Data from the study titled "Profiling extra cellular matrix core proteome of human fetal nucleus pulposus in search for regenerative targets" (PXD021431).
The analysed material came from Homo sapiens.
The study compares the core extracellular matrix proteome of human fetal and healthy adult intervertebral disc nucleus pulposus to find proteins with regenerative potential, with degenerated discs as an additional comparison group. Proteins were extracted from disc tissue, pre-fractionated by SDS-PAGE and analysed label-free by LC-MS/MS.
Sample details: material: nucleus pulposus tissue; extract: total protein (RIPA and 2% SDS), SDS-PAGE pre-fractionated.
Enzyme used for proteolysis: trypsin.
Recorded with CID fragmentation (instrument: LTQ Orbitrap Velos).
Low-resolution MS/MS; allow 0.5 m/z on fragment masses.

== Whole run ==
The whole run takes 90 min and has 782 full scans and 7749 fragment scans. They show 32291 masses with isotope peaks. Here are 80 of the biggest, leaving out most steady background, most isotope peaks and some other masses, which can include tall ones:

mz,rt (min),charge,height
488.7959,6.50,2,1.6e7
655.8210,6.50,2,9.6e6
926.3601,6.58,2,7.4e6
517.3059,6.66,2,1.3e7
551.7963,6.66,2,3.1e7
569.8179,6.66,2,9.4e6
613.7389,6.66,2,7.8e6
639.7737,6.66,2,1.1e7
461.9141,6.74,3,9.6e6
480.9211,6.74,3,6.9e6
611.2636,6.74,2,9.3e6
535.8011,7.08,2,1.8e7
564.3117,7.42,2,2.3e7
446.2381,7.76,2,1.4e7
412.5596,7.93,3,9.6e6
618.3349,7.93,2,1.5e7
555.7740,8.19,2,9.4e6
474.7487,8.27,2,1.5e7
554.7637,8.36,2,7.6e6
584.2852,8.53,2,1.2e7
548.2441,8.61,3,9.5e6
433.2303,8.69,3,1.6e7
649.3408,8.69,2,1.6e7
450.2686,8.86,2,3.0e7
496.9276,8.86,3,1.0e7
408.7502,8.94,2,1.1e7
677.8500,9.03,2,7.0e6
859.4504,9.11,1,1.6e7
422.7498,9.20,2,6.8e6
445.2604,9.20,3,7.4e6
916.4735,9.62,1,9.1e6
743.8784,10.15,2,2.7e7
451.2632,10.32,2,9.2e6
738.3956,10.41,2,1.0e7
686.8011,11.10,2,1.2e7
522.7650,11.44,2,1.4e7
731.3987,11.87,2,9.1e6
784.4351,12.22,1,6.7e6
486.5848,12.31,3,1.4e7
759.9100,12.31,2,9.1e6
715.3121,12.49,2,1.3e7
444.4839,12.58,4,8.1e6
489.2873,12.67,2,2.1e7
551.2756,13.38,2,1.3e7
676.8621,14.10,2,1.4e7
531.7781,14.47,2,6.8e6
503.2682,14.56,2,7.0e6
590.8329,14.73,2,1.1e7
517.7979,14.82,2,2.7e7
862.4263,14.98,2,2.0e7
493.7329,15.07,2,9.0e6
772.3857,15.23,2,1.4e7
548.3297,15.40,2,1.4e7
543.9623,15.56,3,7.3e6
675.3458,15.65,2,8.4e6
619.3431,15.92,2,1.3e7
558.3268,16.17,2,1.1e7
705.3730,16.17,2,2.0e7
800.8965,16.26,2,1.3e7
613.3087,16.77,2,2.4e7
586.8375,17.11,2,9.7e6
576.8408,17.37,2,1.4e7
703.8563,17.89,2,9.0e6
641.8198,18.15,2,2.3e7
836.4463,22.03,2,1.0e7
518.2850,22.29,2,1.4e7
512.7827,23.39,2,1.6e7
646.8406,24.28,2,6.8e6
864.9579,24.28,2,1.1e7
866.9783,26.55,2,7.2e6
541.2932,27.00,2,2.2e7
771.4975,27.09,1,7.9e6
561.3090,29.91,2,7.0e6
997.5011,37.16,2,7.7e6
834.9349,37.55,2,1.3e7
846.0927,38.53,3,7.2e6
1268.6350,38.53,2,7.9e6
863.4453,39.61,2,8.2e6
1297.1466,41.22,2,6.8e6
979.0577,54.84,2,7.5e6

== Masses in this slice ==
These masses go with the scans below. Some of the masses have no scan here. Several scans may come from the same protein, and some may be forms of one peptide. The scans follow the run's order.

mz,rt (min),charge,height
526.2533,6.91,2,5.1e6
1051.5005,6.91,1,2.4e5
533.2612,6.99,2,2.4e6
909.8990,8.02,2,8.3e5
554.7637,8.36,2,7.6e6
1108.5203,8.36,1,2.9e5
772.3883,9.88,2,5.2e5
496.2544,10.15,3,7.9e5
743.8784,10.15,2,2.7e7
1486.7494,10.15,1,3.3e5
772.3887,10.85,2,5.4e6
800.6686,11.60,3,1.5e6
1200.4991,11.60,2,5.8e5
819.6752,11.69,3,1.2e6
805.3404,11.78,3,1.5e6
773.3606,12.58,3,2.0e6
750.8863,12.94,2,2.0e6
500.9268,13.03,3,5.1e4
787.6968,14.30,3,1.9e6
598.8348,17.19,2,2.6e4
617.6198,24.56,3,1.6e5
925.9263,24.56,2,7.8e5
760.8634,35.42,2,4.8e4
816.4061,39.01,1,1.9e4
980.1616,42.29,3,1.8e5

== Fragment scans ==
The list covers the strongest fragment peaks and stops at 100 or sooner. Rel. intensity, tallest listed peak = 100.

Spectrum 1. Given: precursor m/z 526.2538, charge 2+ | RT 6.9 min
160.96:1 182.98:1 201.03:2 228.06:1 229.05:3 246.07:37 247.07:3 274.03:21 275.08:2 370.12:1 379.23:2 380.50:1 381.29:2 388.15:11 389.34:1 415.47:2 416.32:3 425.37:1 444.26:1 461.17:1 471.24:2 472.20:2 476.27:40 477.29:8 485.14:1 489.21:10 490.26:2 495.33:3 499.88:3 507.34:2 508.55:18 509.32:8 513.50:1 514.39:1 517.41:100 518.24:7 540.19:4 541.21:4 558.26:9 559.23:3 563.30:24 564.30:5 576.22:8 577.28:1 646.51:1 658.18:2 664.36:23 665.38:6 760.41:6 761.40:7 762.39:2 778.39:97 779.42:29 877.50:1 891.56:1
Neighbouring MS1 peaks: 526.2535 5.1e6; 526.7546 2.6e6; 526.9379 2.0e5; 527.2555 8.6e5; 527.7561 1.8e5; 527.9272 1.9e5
Sequences that fit: {"C(cam)INTSPGFR": "99%"}
Assigned peaks:
476.27,y4
563.30,y5
664.36,y6
778.39,y7
274.03,b2
388.15,b3
489.21,b4
576.22,b5
760.41,y7-H2O
761.40,y7-NH3
471.24,b4-H2O
472.20,b4-NH3
558.26,b5-H2O
246.07,a2
517.41,precursor-H2O++
389.34,b3 isotope
477.29,y4 isotope
490.26,b4 isotope
564.30,y5 isotope
577.28,b5 isotope
665.38,y6 isotope
762.39,y7-NH3 isotope
779.42,y7 isotope

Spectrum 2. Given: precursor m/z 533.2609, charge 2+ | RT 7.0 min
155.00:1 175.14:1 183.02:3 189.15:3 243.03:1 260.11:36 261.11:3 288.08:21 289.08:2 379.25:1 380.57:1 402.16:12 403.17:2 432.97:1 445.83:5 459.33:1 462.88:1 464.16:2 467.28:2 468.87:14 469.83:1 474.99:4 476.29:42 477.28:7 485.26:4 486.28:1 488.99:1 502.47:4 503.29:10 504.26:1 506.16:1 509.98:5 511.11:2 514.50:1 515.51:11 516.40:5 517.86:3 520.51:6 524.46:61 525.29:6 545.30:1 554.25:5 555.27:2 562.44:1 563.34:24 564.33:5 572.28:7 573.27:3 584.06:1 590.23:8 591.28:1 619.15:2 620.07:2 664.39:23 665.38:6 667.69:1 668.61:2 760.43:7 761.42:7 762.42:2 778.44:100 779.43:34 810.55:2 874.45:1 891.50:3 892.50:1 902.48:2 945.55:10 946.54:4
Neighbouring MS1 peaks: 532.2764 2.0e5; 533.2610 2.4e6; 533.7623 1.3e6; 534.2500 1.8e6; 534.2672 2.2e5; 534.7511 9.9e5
Compared with scan 1, this peptide measures about 14.01 Da heavier. The peaks in common include that scan's y4, y5, y6 and y7. Shifted by that mass: scan 1's b2 to 288.08, b3 to 402.16, b4 to 503.29, b5 to 590.23.
Sequences that fit: {"C(pam)INTSPGFR": "85%"}
Assigned peaks:
476.29,y4
563.34,y5
664.39,y6
778.44,y7
288.08,b2
402.16,b3
503.29,b4
590.23,b5
760.43,y7-H2O
761.42,y7-NH3
485.26,b4-H2O
572.28,b5-H2O
260.11,a2
524.46,precursor-H2O++
403.17,b3 isotope
477.28,y4 isotope
504.26,b4 isotope
564.33,y5 isotope
591.28,b5 isotope
665.38,y6 isotope
762.42,y7-NH3 isotope
779.43,y7 isotope

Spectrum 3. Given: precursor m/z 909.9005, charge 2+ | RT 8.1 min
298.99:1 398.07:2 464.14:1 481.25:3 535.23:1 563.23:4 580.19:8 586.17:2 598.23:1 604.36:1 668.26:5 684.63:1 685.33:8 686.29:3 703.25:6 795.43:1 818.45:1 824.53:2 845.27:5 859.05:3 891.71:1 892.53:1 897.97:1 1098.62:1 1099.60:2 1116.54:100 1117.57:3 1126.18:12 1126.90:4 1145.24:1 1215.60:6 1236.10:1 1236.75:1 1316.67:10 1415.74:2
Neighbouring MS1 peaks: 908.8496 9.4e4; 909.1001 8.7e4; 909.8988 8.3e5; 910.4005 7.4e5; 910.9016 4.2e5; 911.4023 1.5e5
Sequences that fit: no reliable match

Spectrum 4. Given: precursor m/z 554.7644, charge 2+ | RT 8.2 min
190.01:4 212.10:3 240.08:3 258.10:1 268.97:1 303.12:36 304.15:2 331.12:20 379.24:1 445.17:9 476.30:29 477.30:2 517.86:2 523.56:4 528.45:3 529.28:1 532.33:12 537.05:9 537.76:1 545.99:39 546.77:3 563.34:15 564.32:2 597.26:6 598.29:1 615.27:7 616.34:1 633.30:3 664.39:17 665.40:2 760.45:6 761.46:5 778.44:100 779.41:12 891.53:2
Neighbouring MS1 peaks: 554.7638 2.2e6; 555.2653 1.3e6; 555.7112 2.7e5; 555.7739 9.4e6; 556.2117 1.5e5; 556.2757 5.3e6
Relative to scan 1, the neutral mass is about 57.02 Da heavier. Recurring here: that scan's y4, y5, y6 and y7. Moved by the same mass: that scan's b2 to 331.12, b3 to 445.17, b5 to 633.30.
Sequences that fit: {"(cam)-C(cam)INTSPGFR": "90%"}
Assigned peaks:
379.24,y3
476.30,y4
563.34,y5
664.39,y6
778.44,y7
891.53,y8
331.12,b2
445.17,b3
633.30,b5
760.45,y7-H2O
615.27,b5-H2O
190.01,a1
303.12,a2
545.99,precursor-H2O++
477.30,y4 isotope
564.32,y5 isotope
665.40,y6 isotope
779.41,y7 isotope

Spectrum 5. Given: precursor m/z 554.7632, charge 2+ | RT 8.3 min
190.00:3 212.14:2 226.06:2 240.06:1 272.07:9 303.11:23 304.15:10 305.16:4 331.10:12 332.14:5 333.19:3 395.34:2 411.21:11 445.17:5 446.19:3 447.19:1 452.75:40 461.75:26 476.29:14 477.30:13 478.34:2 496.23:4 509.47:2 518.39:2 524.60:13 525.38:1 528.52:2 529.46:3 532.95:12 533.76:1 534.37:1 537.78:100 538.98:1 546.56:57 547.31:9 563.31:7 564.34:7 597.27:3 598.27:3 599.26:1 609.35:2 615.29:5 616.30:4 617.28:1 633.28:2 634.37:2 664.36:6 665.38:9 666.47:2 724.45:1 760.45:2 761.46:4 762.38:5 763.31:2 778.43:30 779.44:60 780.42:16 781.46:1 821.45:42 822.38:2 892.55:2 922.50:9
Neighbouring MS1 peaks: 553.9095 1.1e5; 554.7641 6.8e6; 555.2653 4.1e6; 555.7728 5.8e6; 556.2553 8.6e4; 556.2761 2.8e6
The same precursor as scan 4 and at about the same time. Recurring here: scan 4's b2, b3, y4, y5, y6 and y7.
Sequences that fit: {"(cam)-C(cam)INTSPGFR": "90%"}
Assigned peaks:
476.29,y4
563.31,y5
664.36,y6
778.43,y7
331.10,b2
445.17,b3
761.46,y7-NH3
615.29,b5-H2O
190.00,a1
303.11,a2

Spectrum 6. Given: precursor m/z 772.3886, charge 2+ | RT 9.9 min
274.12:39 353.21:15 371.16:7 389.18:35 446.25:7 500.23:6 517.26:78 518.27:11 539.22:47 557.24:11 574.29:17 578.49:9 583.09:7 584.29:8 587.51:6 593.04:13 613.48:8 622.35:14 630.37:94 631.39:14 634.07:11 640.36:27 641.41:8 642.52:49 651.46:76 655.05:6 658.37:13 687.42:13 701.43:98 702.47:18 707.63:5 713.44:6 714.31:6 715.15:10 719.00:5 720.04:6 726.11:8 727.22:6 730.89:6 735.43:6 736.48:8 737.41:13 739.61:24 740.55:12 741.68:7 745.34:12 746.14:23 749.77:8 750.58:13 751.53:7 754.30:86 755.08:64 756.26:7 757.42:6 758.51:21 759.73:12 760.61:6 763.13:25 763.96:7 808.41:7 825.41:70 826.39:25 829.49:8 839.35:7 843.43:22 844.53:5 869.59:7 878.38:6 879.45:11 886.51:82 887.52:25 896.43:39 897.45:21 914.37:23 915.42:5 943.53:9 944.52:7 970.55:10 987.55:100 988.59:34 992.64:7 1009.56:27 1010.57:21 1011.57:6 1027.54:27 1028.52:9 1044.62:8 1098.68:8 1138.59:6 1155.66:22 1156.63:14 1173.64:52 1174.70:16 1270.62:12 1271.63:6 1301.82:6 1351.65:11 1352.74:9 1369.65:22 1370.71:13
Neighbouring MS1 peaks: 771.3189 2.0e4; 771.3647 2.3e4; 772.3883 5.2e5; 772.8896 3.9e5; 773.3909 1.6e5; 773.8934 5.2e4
Sequences that fit: {"ELQE(cam)TNAALQDVR": "75%"}
Assigned peaks:
274.12,y2
389.18,y3
517.26,y4
630.37,y5
701.43,y6
886.51,y8
987.55,y9
1173.64,y10
587.51,y10++
651.46,y11++
557.24,b4
658.37,b5
843.43,b7
914.37,b8
1027.54,b9
1155.66,b10
1270.62,b11
1369.65,b12
500.23,y4-NH3
970.55,y9-NH3
353.21,b3-H2O
539.22,b4-H2O
640.36,b5-H2O
825.41,b7-H2O
896.43,b8-H2O
1009.56,b9-H2O
1138.59,b10-NH3
1351.65,b12-H2O
518.27,y4 isotope
631.39,y5 isotope
641.41,b5-H2O isotope
702.47,y6 isotope
844.53,b7 isotope
887.52,y8 isotope
915.42,b8 isotope
988.59,y9 isotope
1010.57,b9-H2O isotope
1028.52,b9 isotope
1174.70,y10 isotope
1271.63,b11 isotope
1352.74,b12-H2O isotope
1370.71,b12 isotope

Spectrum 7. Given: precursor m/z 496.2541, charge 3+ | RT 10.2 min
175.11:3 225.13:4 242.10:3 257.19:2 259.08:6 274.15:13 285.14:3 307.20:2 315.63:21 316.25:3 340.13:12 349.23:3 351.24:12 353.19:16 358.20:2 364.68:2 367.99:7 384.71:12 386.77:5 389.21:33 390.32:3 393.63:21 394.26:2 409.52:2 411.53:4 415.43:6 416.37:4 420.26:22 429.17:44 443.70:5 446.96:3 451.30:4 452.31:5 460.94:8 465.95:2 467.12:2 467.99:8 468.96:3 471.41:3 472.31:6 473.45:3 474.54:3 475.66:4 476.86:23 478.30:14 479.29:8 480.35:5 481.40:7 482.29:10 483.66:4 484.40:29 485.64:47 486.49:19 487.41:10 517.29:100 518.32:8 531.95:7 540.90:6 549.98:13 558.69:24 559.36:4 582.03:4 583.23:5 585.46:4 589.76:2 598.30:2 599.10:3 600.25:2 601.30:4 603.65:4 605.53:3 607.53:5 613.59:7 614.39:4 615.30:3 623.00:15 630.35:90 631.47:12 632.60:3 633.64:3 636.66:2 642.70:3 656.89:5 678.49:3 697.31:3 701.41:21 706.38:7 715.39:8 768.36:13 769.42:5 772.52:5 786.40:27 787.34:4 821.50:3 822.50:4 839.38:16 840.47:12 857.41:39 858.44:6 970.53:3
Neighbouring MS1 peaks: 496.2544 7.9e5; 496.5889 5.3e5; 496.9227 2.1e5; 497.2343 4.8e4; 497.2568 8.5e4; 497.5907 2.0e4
Sequences that fit: {"ELQETNAALQDVR": "99%"}
Assigned peaks:
175.11,y1
274.15,y2
389.21,y3
517.29,y4
630.35,y5
315.63,y5++
701.41,y6
351.24,y6++
772.52,y7
386.77,y7++
443.70,y8++
558.69,y10++
623.00,y11++
601.30,b5
715.39,b6
786.40,b7
393.63,b7++
857.41,b8
429.17,b8++
970.53,b9
485.64,b9++
225.13,b2-H2O
353.19,b3-H2O
482.29,b4-H2O
768.36,b7-H2O
384.71,b7-H2O++
839.38,b8-H2O
420.26,b8-H2O++
476.86,b9-H2O++
549.98,b10++ or y10-H2O++
390.32,y3 isotope
518.32,y4 isotope
631.47,y5 isotope
769.42,b7-H2O isotope
787.34,b7 isotope
858.44,b8 isotope

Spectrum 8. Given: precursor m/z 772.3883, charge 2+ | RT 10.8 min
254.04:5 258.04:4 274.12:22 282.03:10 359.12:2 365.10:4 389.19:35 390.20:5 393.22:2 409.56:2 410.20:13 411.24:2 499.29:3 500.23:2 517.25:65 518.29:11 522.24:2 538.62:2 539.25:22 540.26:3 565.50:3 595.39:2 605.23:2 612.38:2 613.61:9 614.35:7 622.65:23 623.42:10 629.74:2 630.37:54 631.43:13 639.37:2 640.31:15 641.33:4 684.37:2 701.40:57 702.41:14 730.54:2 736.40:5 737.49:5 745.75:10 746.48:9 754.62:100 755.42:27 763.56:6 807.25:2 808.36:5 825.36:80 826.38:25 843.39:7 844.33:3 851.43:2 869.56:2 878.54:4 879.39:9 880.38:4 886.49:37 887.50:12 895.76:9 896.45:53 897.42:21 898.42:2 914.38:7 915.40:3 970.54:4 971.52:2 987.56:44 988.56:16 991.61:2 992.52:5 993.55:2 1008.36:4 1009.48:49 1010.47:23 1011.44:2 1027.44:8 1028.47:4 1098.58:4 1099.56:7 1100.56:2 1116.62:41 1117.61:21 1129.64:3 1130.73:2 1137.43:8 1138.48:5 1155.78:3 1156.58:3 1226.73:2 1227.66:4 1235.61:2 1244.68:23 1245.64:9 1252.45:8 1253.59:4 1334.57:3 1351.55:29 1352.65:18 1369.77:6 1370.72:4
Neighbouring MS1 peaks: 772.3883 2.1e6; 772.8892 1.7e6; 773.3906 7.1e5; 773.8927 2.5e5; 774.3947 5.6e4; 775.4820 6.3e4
Against scan 7, this peptide measures about 57.02 Da heavier. Recurring here: scan 7's y2, y3, y4, y5 and y6. Moved by the same mass: scan 7's b7 to 843.39, b8 to 914.38, b9 to 1027.44.
Sequences that fit: {"E(cam)LQETNAALQDVR": "55%"}
Assigned peaks:
274.12,y2
389.19,y3
517.25,y4
630.37,y5
701.40,y6
886.49,y8
987.56,y9
1116.62,y10
1244.68,y11
843.39,b7
914.38,b8
1027.44,b9
1369.77,b12
499.29,y4-H2O
684.37,y6-NH3
869.56,y8-NH3
970.54,y9-NH3
1098.58,y10-H2O
1099.56,y10-NH3
1227.66,y11-NH3
282.03,b2-H2O
410.20,b3-H2O
539.25,b4-H2O
640.31,b5-H2O
825.36,b7-H2O
896.45,b8-H2O
1009.48,b9-H2O
763.56,precursor-H2O++
390.20,y3 isotope
518.29,y4 isotope
631.43,y5 isotope
702.41,y6 isotope
844.33,b7 isotope
887.50,y8 isotope
915.40,b8 isotope
971.52,y9-NH3 isotope
988.56,y9 isotope
1028.47,b9 isotope
1100.56,y10-NH3 isotope
1117.61,y10 isotope
1245.64,y11 isotope
1370.72,b12 isotope

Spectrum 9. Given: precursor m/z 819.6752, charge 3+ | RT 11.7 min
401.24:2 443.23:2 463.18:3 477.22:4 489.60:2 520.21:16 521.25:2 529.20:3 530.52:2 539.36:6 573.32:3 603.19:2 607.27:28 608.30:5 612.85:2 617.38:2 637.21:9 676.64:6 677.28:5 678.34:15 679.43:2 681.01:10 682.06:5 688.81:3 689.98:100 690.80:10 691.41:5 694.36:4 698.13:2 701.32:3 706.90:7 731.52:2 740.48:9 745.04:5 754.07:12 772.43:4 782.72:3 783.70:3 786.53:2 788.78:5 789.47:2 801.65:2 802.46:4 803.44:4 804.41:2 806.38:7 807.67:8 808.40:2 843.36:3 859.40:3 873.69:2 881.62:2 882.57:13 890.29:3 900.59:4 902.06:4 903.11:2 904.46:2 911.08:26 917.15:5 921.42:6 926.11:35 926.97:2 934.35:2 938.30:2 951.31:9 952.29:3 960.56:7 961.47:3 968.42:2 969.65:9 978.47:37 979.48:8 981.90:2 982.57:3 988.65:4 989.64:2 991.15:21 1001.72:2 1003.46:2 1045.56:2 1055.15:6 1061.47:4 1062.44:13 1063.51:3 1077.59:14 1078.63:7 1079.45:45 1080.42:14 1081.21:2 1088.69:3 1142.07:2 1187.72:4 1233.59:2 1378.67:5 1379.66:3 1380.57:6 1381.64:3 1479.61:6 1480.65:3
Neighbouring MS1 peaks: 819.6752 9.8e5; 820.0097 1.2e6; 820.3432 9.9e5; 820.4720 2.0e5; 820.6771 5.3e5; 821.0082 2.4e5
Sequences that fit: {"(cam)-GSFQC(cam)GPC(cam)QPGFVGDQASGC(cam)QR": "50%"}
Assigned peaks:
463.18,y3
520.21,y4
607.27,y5
678.34,y6
806.38,y7
921.42,y8
978.47,y9
1077.59,y10
612.85,y11++
1378.67,y13
689.98,y13++
754.07,y14++
882.57,y16++
911.08,y17++
991.15,y18++
1055.15,y19++
477.22,b4
637.21,b5
694.36,b6
951.31,b8
1079.45,b9
1233.59,b11
1380.57,b12
1479.61,b13
740.48,b13++
926.11,b17++
969.65,b18++
681.01,y13-H2O++
677.28,b6-NH3
1062.44,b9-NH3
521.25,y4 isotope
679.43,y6 isotope
952.29,b8 isotope
979.48,y9 isotope
1063.51,b9-NH3 isotope
1078.63,y10 isotope
1080.42,b9 isotope
1379.66,y13 isotope
1381.64,b12 isotope
1480.65,b13 isotope

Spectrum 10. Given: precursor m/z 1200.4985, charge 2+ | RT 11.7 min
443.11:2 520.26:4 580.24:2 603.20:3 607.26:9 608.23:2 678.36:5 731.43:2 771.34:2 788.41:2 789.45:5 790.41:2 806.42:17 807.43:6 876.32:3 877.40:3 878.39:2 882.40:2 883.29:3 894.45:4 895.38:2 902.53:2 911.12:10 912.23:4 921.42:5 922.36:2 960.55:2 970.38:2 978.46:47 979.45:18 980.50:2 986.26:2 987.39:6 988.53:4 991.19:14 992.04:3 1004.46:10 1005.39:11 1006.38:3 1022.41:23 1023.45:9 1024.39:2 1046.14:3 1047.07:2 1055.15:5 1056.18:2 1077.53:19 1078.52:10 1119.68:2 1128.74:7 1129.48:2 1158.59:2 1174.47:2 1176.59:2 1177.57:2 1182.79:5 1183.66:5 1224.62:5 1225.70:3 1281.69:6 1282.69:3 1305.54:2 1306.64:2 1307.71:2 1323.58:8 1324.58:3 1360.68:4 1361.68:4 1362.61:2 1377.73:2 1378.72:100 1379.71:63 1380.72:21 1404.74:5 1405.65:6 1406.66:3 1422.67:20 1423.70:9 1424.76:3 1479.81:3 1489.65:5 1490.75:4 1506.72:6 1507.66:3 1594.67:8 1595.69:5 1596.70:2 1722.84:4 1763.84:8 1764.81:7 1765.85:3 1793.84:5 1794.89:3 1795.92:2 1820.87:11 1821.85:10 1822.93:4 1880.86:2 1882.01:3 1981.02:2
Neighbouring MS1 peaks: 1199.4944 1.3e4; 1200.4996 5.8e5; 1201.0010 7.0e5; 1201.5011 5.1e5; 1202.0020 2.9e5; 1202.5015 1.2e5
Sequences that fit: {"GSFQC(cam)GPC(cam)QPGFVGDQASGC(cam)QR": "99%"}
Assigned peaks:
520.26,y4
607.26,y5
678.36,y6
806.42,y7
921.42,y8
978.46,y9
1077.53,y10
1224.62,y11
1281.69,y12
1378.72,y13
1506.72,y14
1763.84,y16
882.40,y16++
1820.87,y17
911.12,y17++
991.19,y18++
1055.15,y19++
580.24,b5
894.45,b8
1022.41,b9
1176.59,b11
1323.58,b12
1422.67,b13
1479.81,b14
1594.67,b15
1722.84,b16
1793.84,b17
1880.86,b18
788.41,y7-H2O
789.45,y7-NH3
1360.68,y13-H2O
1489.65,y14-NH3
876.32,b8-H2O
1004.46,b9-H2O
1005.39,b9-NH3
1305.54,b12-H2O
1404.74,b13-H2O
1405.65,b13-NH3
608.23,y5 isotope
790.41,y7-NH3 isotope
807.43,y7 isotope
895.38,b8 isotope
922.36,y8 isotope
979.45,y9 isotope
1006.38,b9-NH3 isotope
1023.45,b9 isotope
1078.52,y10 isotope
1177.57,b11 isotope
1225.70,y11 isotope
1282.69,y12 isotope
1324.58,b12 isotope
1379.71,y13 isotope
1406.66,b13-NH3 isotope
1423.70,b13 isotope
1490.75,y14-NH3 isotope
1507.66,y14 isotope
1595.69,b15 isotope
1764.81,y16 isotope
1794.89,b17 isotope
1821.85,y17 isotope

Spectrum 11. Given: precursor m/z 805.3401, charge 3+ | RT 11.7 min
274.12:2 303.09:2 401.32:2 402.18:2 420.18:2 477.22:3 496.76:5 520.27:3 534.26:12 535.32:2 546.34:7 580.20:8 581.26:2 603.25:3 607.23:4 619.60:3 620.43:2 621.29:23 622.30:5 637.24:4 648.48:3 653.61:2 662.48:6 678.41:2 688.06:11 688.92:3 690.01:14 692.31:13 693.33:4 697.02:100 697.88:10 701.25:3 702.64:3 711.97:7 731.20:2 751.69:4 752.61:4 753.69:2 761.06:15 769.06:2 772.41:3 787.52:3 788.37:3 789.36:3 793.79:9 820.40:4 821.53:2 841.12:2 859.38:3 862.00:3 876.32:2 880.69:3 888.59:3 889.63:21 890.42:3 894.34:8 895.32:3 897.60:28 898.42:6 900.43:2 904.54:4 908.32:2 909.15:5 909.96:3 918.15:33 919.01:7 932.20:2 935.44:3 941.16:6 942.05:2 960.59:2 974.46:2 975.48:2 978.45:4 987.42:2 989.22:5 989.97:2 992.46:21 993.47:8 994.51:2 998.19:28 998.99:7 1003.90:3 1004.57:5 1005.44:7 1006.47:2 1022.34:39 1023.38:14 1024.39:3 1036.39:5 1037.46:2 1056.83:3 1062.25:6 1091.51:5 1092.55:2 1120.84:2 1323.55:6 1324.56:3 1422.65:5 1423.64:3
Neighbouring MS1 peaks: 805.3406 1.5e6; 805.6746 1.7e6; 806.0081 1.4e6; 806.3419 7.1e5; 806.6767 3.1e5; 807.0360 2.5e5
Against scan 10, the neutral mass is about 14.02 Da heavier. Recurring here: that scan's b5, b8, b9, b12 and b13. Shifted by that mass: that scan's y4 to 534.26, y5 to 621.29, y6 to 692.31, y7 to 820.40, y8 to 935.44.
Sequences that fit: {"GSFQC(cam)GPC(cam)QPGFVGDQASGC(pam)QR": "75%"}
Assigned peaks:
477.22,y3
534.26,y4
621.29,y5
692.31,y6
820.40,y7
935.44,y8
992.46,y9
496.76,y9++
1091.51,y10
648.48,y12++
697.02,y13++
761.06,y14++
889.63,y16++
918.15,y17++
998.19,y18++
420.18,b4
580.20,b5
637.24,b6
894.34,b8
1022.34,b9
1323.55,b12
1422.65,b13
862.00,b16++
897.60,b17++
603.25,y5-H2O
974.46,y9-H2O
688.06,y13-H2O++
402.18,b4-H2O
876.32,b8-H2O
535.32,y4 isotope
581.26,b5 isotope
622.30,y5 isotope
693.33,y6 isotope
821.53,y7 isotope
895.32,b8 isotope
993.47,y9 isotope
1023.38,b9 isotope
1092.55,y10 isotope
1324.56,b12 isotope
1423.64,b13 isotope

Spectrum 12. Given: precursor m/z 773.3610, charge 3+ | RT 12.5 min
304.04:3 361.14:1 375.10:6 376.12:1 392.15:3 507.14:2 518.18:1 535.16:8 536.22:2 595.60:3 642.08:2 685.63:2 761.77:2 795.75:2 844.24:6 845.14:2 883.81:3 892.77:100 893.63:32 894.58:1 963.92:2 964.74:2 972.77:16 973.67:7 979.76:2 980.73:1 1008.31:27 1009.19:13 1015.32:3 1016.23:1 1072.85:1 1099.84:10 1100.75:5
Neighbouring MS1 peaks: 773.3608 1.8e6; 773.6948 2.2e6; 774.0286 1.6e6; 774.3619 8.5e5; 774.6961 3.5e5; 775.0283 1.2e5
Sequences that fit: {"C(pam)EAC(cam)PPGYSGPTHQGVGLAFAK": "40%"}
Assigned peaks:
685.63,y14++
844.24,y17++
892.77,y18++
972.77,y19++
304.04,b2
375.10,b3
535.16,b4
1008.31,y20++ or a9
376.12,b3 isotope
536.22,b4 isotope

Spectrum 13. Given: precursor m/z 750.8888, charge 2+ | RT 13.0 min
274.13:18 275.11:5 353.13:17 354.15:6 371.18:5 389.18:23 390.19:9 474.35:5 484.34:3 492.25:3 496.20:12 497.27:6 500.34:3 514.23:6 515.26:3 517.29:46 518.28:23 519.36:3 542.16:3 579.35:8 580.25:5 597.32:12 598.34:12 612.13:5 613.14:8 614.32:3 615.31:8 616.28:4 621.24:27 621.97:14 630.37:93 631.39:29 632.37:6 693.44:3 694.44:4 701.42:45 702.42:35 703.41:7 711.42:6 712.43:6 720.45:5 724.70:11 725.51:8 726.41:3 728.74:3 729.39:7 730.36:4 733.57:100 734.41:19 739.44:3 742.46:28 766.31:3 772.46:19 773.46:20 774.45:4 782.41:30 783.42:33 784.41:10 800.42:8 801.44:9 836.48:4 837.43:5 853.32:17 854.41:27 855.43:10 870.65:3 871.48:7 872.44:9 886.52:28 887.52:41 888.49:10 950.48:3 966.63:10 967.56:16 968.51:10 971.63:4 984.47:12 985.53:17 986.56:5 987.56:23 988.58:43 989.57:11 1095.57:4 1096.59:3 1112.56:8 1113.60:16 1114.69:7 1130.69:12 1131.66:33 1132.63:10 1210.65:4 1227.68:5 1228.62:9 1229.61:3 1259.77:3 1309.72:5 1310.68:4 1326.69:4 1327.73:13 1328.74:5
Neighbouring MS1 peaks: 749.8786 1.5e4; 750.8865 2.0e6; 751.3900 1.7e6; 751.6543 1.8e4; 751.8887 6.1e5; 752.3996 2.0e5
Against scan 7, this peptide measures about 14.02 Da heavier. Shared peaks include scan 7's y2, y3, y4, y5, y6 and y7. Moved by the same mass: scan 7's b5 to 615.31, b6 to 729.39, b7 to 800.42, b8 to 871.48, b9 to 984.47.
Sequences that fit: {"ELQE(me)TNAALQDVR": "90%"}
Assigned peaks:
274.13,y2
389.18,y3
517.29,y4
630.37,y5
701.42,y6
772.46,y7
886.52,y8
987.56,y9
1130.69,y10
514.23,b4
615.31,b5
729.39,b6
800.42,b7
871.48,b8
984.47,b9
1112.56,b10
1227.68,b11
1326.69,b12
500.34,y4-NH3
1113.60,y10-NH3
353.13,b3-H2O
496.20,b4-H2O
597.32,b5-H2O
711.42,b6-H2O
712.43,b6-NH3
782.41,b7-H2O
783.42,b7-NH3
853.32,b8-H2O
854.41,b8-NH3
967.56,b9-NH3
1095.57,b10-NH3
1210.65,b11-NH3
1309.72,b12-NH3
616.28,b5 isotope
631.39,y5 isotope
730.36,b6 isotope
784.41,b7-NH3 isotope
855.43,b8-NH3 isotope
968.51,b9-NH3 isotope
1096.59,b10-NH3 isotope
1114.69,y10-NH3 isotope
1310.68,b12-NH3 isotope

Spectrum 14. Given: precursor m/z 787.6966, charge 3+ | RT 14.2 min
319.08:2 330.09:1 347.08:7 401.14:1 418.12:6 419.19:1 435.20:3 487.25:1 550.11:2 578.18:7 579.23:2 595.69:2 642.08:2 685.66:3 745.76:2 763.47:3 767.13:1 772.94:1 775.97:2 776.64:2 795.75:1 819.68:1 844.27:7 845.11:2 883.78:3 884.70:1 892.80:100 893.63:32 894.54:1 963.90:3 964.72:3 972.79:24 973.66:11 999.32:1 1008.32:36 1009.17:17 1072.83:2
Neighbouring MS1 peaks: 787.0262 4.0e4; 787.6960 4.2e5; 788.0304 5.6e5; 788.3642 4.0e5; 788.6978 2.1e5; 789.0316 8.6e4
Sequences that fit: {"(cam)-C(cam)EAC(cam)PPGYSGPTHQGVGLAFAK": "60%", "C(cam)E(cam)AC(cam)PPGYSGPTHQGVGLAFAK": "15%"}
Same sequence; the site is what is uncertain.
Assigned peaks for the first candidate:
685.66,y14++
844.27,y17++
892.80,y18++
972.79,y19++
1008.32,y20++
347.08,b2
418.12,b3
578.18,b4
319.08,a2
419.19,b3 isotope
579.23,b4 isotope

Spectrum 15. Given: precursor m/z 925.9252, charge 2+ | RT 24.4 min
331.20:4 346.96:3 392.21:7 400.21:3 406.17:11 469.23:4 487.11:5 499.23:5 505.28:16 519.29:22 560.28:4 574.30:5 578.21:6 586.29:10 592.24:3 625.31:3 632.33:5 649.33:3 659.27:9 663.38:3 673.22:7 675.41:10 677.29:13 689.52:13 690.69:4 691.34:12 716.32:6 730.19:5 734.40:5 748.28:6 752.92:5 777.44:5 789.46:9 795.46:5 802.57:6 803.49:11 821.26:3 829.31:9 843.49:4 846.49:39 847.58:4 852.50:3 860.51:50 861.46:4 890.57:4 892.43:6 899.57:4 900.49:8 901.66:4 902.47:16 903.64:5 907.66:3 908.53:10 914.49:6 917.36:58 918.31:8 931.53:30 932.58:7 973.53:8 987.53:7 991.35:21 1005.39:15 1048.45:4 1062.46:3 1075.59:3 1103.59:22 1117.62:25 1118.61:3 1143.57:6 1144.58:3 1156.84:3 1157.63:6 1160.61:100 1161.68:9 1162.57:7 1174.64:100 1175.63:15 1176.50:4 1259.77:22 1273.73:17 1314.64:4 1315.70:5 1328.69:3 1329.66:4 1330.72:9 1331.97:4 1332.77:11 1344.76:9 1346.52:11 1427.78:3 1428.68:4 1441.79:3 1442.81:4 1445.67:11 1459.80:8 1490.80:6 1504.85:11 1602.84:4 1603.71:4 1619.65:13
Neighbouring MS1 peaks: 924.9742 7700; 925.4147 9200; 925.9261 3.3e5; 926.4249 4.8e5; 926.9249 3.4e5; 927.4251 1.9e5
Sequences that fit: {"SC(cam)VC(cam)AVGWAGNGILC(pam)GR": "90%"}
Assigned peaks:
406.17,y3
519.29,y4
632.33,y5
689.52,y6
803.49,y7
860.51,y8
931.53,y9
1117.62,y10
1174.64,y11
1273.73,y12
1344.76,y13
1504.85,y14
752.92,y14++
802.57,y15++
578.21,b5
677.29,b6
734.40,b7
991.35,b9
1048.45,b10
1162.57,b11
1332.77,b13
1445.67,b14
1619.65,b15
843.49,y8-NH3
914.49,y9-NH3
1157.63,y11-NH3
560.28,b5-H2O
659.27,b6-H2O
716.32,b7-H2O
902.47,b8-H2O
973.53,b9-H2O
1314.64,b13-H2O
1315.70,b13-NH3
1427.78,b14-H2O
1428.68,b14-NH3
649.33,a6
892.43,a8
917.36,precursor-H2O++
690.69,y6 isotope
861.46,y8 isotope
903.64,b8-H2O isotope
932.58,y9 isotope
1118.61,y10 isotope
1175.63,y11 isotope

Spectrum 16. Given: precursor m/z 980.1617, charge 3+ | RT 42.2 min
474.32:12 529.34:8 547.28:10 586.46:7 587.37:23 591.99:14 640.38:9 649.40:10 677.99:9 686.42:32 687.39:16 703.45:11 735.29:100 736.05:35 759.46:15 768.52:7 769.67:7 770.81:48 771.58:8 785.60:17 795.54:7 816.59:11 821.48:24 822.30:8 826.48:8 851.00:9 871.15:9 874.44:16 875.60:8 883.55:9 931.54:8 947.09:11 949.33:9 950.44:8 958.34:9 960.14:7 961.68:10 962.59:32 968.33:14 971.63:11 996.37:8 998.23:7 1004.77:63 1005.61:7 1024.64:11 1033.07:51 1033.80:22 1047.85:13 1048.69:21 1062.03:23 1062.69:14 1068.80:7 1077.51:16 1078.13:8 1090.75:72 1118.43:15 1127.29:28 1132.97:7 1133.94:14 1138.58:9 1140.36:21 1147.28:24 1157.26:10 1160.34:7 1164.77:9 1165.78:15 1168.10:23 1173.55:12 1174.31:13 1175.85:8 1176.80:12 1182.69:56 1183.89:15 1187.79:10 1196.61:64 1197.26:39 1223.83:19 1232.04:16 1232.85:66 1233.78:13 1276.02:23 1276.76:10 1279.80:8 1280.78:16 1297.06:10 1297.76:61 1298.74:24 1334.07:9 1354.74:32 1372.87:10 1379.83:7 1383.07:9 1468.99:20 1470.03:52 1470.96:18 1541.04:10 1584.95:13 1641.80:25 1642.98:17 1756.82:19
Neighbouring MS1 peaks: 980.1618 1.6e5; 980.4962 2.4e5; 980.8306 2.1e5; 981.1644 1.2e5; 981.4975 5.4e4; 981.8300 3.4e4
Sequences that fit: {"AFQTVVLDPE(cam)GDAQIDPNWVVLNQGR": "30%", "(cam)-AFQTVVLDPEGDAQIDPNWVVLNQGR": "20%", "AFQTVVLDPEGD(cam)AQIDPNWVVLNQGR": "10%"}
Same sequence; the site is what is uncertain.
Assigned peaks for the first candidate:
474.32,y4
587.37,y5
686.42,y6
785.60,y7
1182.69,y10
591.99,y10++
1297.76,y11
649.40,y11++
1033.07,y18++
1090.75,y19++
1147.28,y20++
1196.61,y21++
547.28,b5
759.46,b7
874.44,b8
1641.80,b15
821.48,b15++
1756.82,b16
1077.51,b19++
1127.29,b20++
1176.80,b21++
768.52,y7-NH3
529.34,b5-H2O
971.63,y8 or b9
687.39,y6 isotope
875.60,b8 isotope
1298.74,y11 isotope
1642.98,b15 isotope

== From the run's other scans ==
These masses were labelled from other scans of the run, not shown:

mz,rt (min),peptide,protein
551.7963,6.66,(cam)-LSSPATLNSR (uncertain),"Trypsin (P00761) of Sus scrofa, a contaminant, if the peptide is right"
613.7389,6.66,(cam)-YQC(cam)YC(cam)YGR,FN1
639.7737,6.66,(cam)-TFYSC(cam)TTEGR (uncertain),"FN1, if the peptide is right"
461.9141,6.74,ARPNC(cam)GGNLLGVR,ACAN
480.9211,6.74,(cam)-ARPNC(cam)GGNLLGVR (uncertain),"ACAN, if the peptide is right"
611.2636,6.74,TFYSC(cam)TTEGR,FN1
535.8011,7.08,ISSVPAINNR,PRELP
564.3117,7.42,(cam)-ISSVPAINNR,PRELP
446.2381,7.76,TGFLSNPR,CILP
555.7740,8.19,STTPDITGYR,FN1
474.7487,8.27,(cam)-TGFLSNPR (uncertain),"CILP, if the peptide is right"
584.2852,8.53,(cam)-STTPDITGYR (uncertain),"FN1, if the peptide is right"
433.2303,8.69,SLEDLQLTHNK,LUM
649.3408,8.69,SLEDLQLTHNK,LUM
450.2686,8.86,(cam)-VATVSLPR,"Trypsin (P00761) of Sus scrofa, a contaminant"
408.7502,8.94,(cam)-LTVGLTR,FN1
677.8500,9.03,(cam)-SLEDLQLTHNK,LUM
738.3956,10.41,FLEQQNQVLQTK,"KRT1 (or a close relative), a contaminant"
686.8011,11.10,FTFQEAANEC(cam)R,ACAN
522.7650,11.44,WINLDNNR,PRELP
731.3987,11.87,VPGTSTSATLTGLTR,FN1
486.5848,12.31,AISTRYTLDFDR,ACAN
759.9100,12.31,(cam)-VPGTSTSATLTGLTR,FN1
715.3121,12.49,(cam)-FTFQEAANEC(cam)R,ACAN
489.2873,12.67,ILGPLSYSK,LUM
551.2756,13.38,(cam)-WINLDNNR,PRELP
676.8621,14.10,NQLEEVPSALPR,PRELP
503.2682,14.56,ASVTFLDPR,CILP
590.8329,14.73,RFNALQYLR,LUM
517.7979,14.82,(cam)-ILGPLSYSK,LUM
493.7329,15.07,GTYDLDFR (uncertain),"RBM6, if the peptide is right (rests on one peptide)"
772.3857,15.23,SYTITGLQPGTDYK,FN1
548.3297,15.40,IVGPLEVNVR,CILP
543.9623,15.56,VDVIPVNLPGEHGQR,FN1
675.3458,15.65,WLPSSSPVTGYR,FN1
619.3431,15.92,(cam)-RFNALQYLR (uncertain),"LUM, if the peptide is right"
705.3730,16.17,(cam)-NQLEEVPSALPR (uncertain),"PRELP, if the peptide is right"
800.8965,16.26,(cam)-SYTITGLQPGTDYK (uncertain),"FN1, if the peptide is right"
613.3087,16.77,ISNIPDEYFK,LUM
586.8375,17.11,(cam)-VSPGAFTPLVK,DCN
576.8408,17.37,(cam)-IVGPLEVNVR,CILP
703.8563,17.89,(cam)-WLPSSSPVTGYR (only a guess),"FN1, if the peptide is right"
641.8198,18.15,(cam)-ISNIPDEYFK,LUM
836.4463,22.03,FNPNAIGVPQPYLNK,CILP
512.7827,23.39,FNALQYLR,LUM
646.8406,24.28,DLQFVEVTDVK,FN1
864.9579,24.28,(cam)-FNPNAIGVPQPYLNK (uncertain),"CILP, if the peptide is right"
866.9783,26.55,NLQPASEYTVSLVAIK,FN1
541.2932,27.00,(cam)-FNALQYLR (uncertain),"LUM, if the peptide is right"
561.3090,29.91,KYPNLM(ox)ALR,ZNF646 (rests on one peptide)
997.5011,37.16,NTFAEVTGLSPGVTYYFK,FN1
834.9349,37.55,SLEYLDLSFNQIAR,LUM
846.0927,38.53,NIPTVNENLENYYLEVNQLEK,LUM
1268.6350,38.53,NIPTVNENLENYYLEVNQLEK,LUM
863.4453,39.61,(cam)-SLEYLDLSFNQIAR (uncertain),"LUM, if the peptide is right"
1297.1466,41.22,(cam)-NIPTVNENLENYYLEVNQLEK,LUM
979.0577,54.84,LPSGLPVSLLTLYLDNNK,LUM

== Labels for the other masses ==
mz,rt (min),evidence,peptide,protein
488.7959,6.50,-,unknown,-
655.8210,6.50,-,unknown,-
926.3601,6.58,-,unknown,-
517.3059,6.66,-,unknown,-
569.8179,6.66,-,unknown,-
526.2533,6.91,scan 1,C(cam)INTSPGFR,COMP
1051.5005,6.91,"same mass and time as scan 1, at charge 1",C(cam)INTSPGFR,COMP
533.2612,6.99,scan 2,C(pam)INTSPGFR,COMP
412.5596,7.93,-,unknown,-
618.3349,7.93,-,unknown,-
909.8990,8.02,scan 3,unknown,-
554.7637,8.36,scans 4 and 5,(cam)-C(cam)INTSPGFR,COMP
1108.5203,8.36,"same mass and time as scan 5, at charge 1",(cam)-C(cam)INTSPGFR,COMP
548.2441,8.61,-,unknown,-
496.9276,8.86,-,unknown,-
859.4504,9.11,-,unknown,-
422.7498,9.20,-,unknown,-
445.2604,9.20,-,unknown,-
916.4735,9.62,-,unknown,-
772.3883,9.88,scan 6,ELQE(cam)TNAALQDVR (uncertain),"COMP, if the peptide is right"
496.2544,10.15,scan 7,ELQETNAALQDVR,COMP
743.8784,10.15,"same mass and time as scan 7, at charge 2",ELQETNAALQDVR,COMP
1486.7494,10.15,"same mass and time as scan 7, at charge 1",ELQETNAALQDVR,COMP
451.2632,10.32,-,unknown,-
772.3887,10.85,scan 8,E(cam)LQETNAALQDVR (uncertain),"COMP, if the peptide is right"
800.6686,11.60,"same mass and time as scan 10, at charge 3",GSFQC(cam)GPC(cam)QPGFVGDQASGC(cam)QR,COMP
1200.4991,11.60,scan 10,GSFQC(cam)GPC(cam)QPGFVGDQASGC(cam)QR,COMP
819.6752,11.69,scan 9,(cam)-GSFQC(cam)GPC(cam)QPGFVGDQASGC(cam)QR (uncertain),"COMP, if the peptide is right"
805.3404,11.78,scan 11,GSFQC(cam)GPC(cam)QPGFVGDQASGC(pam)QR (uncertain),"COMP, if the peptide is right"
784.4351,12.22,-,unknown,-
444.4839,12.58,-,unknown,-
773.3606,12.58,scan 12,C(pam)EAC(cam)PPGYSGPTHQGVGLAFAK (only a guess),"COMP, if the peptide is right"
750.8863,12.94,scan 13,ELQE(me)TNAALQDVR,COMP
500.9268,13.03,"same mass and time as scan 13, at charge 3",ELQE(me)TNAALQDVR,COMP
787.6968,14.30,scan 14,(cam)-C(cam)EAC(cam)PPGYSGPTHQGVGLAFAK (uncertain),"COMP, if the peptide is right"
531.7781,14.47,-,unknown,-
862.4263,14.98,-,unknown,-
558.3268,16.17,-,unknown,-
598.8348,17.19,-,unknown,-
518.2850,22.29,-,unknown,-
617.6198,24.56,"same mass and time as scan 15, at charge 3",SC(cam)VC(cam)AVGWAGNGILC(pam)GR,COMP
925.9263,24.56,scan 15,SC(cam)VC(cam)AVGWAGNGILC(pam)GR,COMP
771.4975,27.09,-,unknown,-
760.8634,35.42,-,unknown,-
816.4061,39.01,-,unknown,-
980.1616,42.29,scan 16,AFQTVVLDPE(cam)GDAQIDPNWVVLNQGR (only a guess),"COMP, if the peptide is right"

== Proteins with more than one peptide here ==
- Scans 1, 2, 4, 5, 7, 10, 13 and 15: 4 peptides of Cartilage oligomeric matrix protein (COMP, P49747). These scans cover residues 37-49, 142-150, 202-223 and 252-268 of its 757 residues. Scans 6, 8, 9, 11, 12, 14 and 16 may belong here too.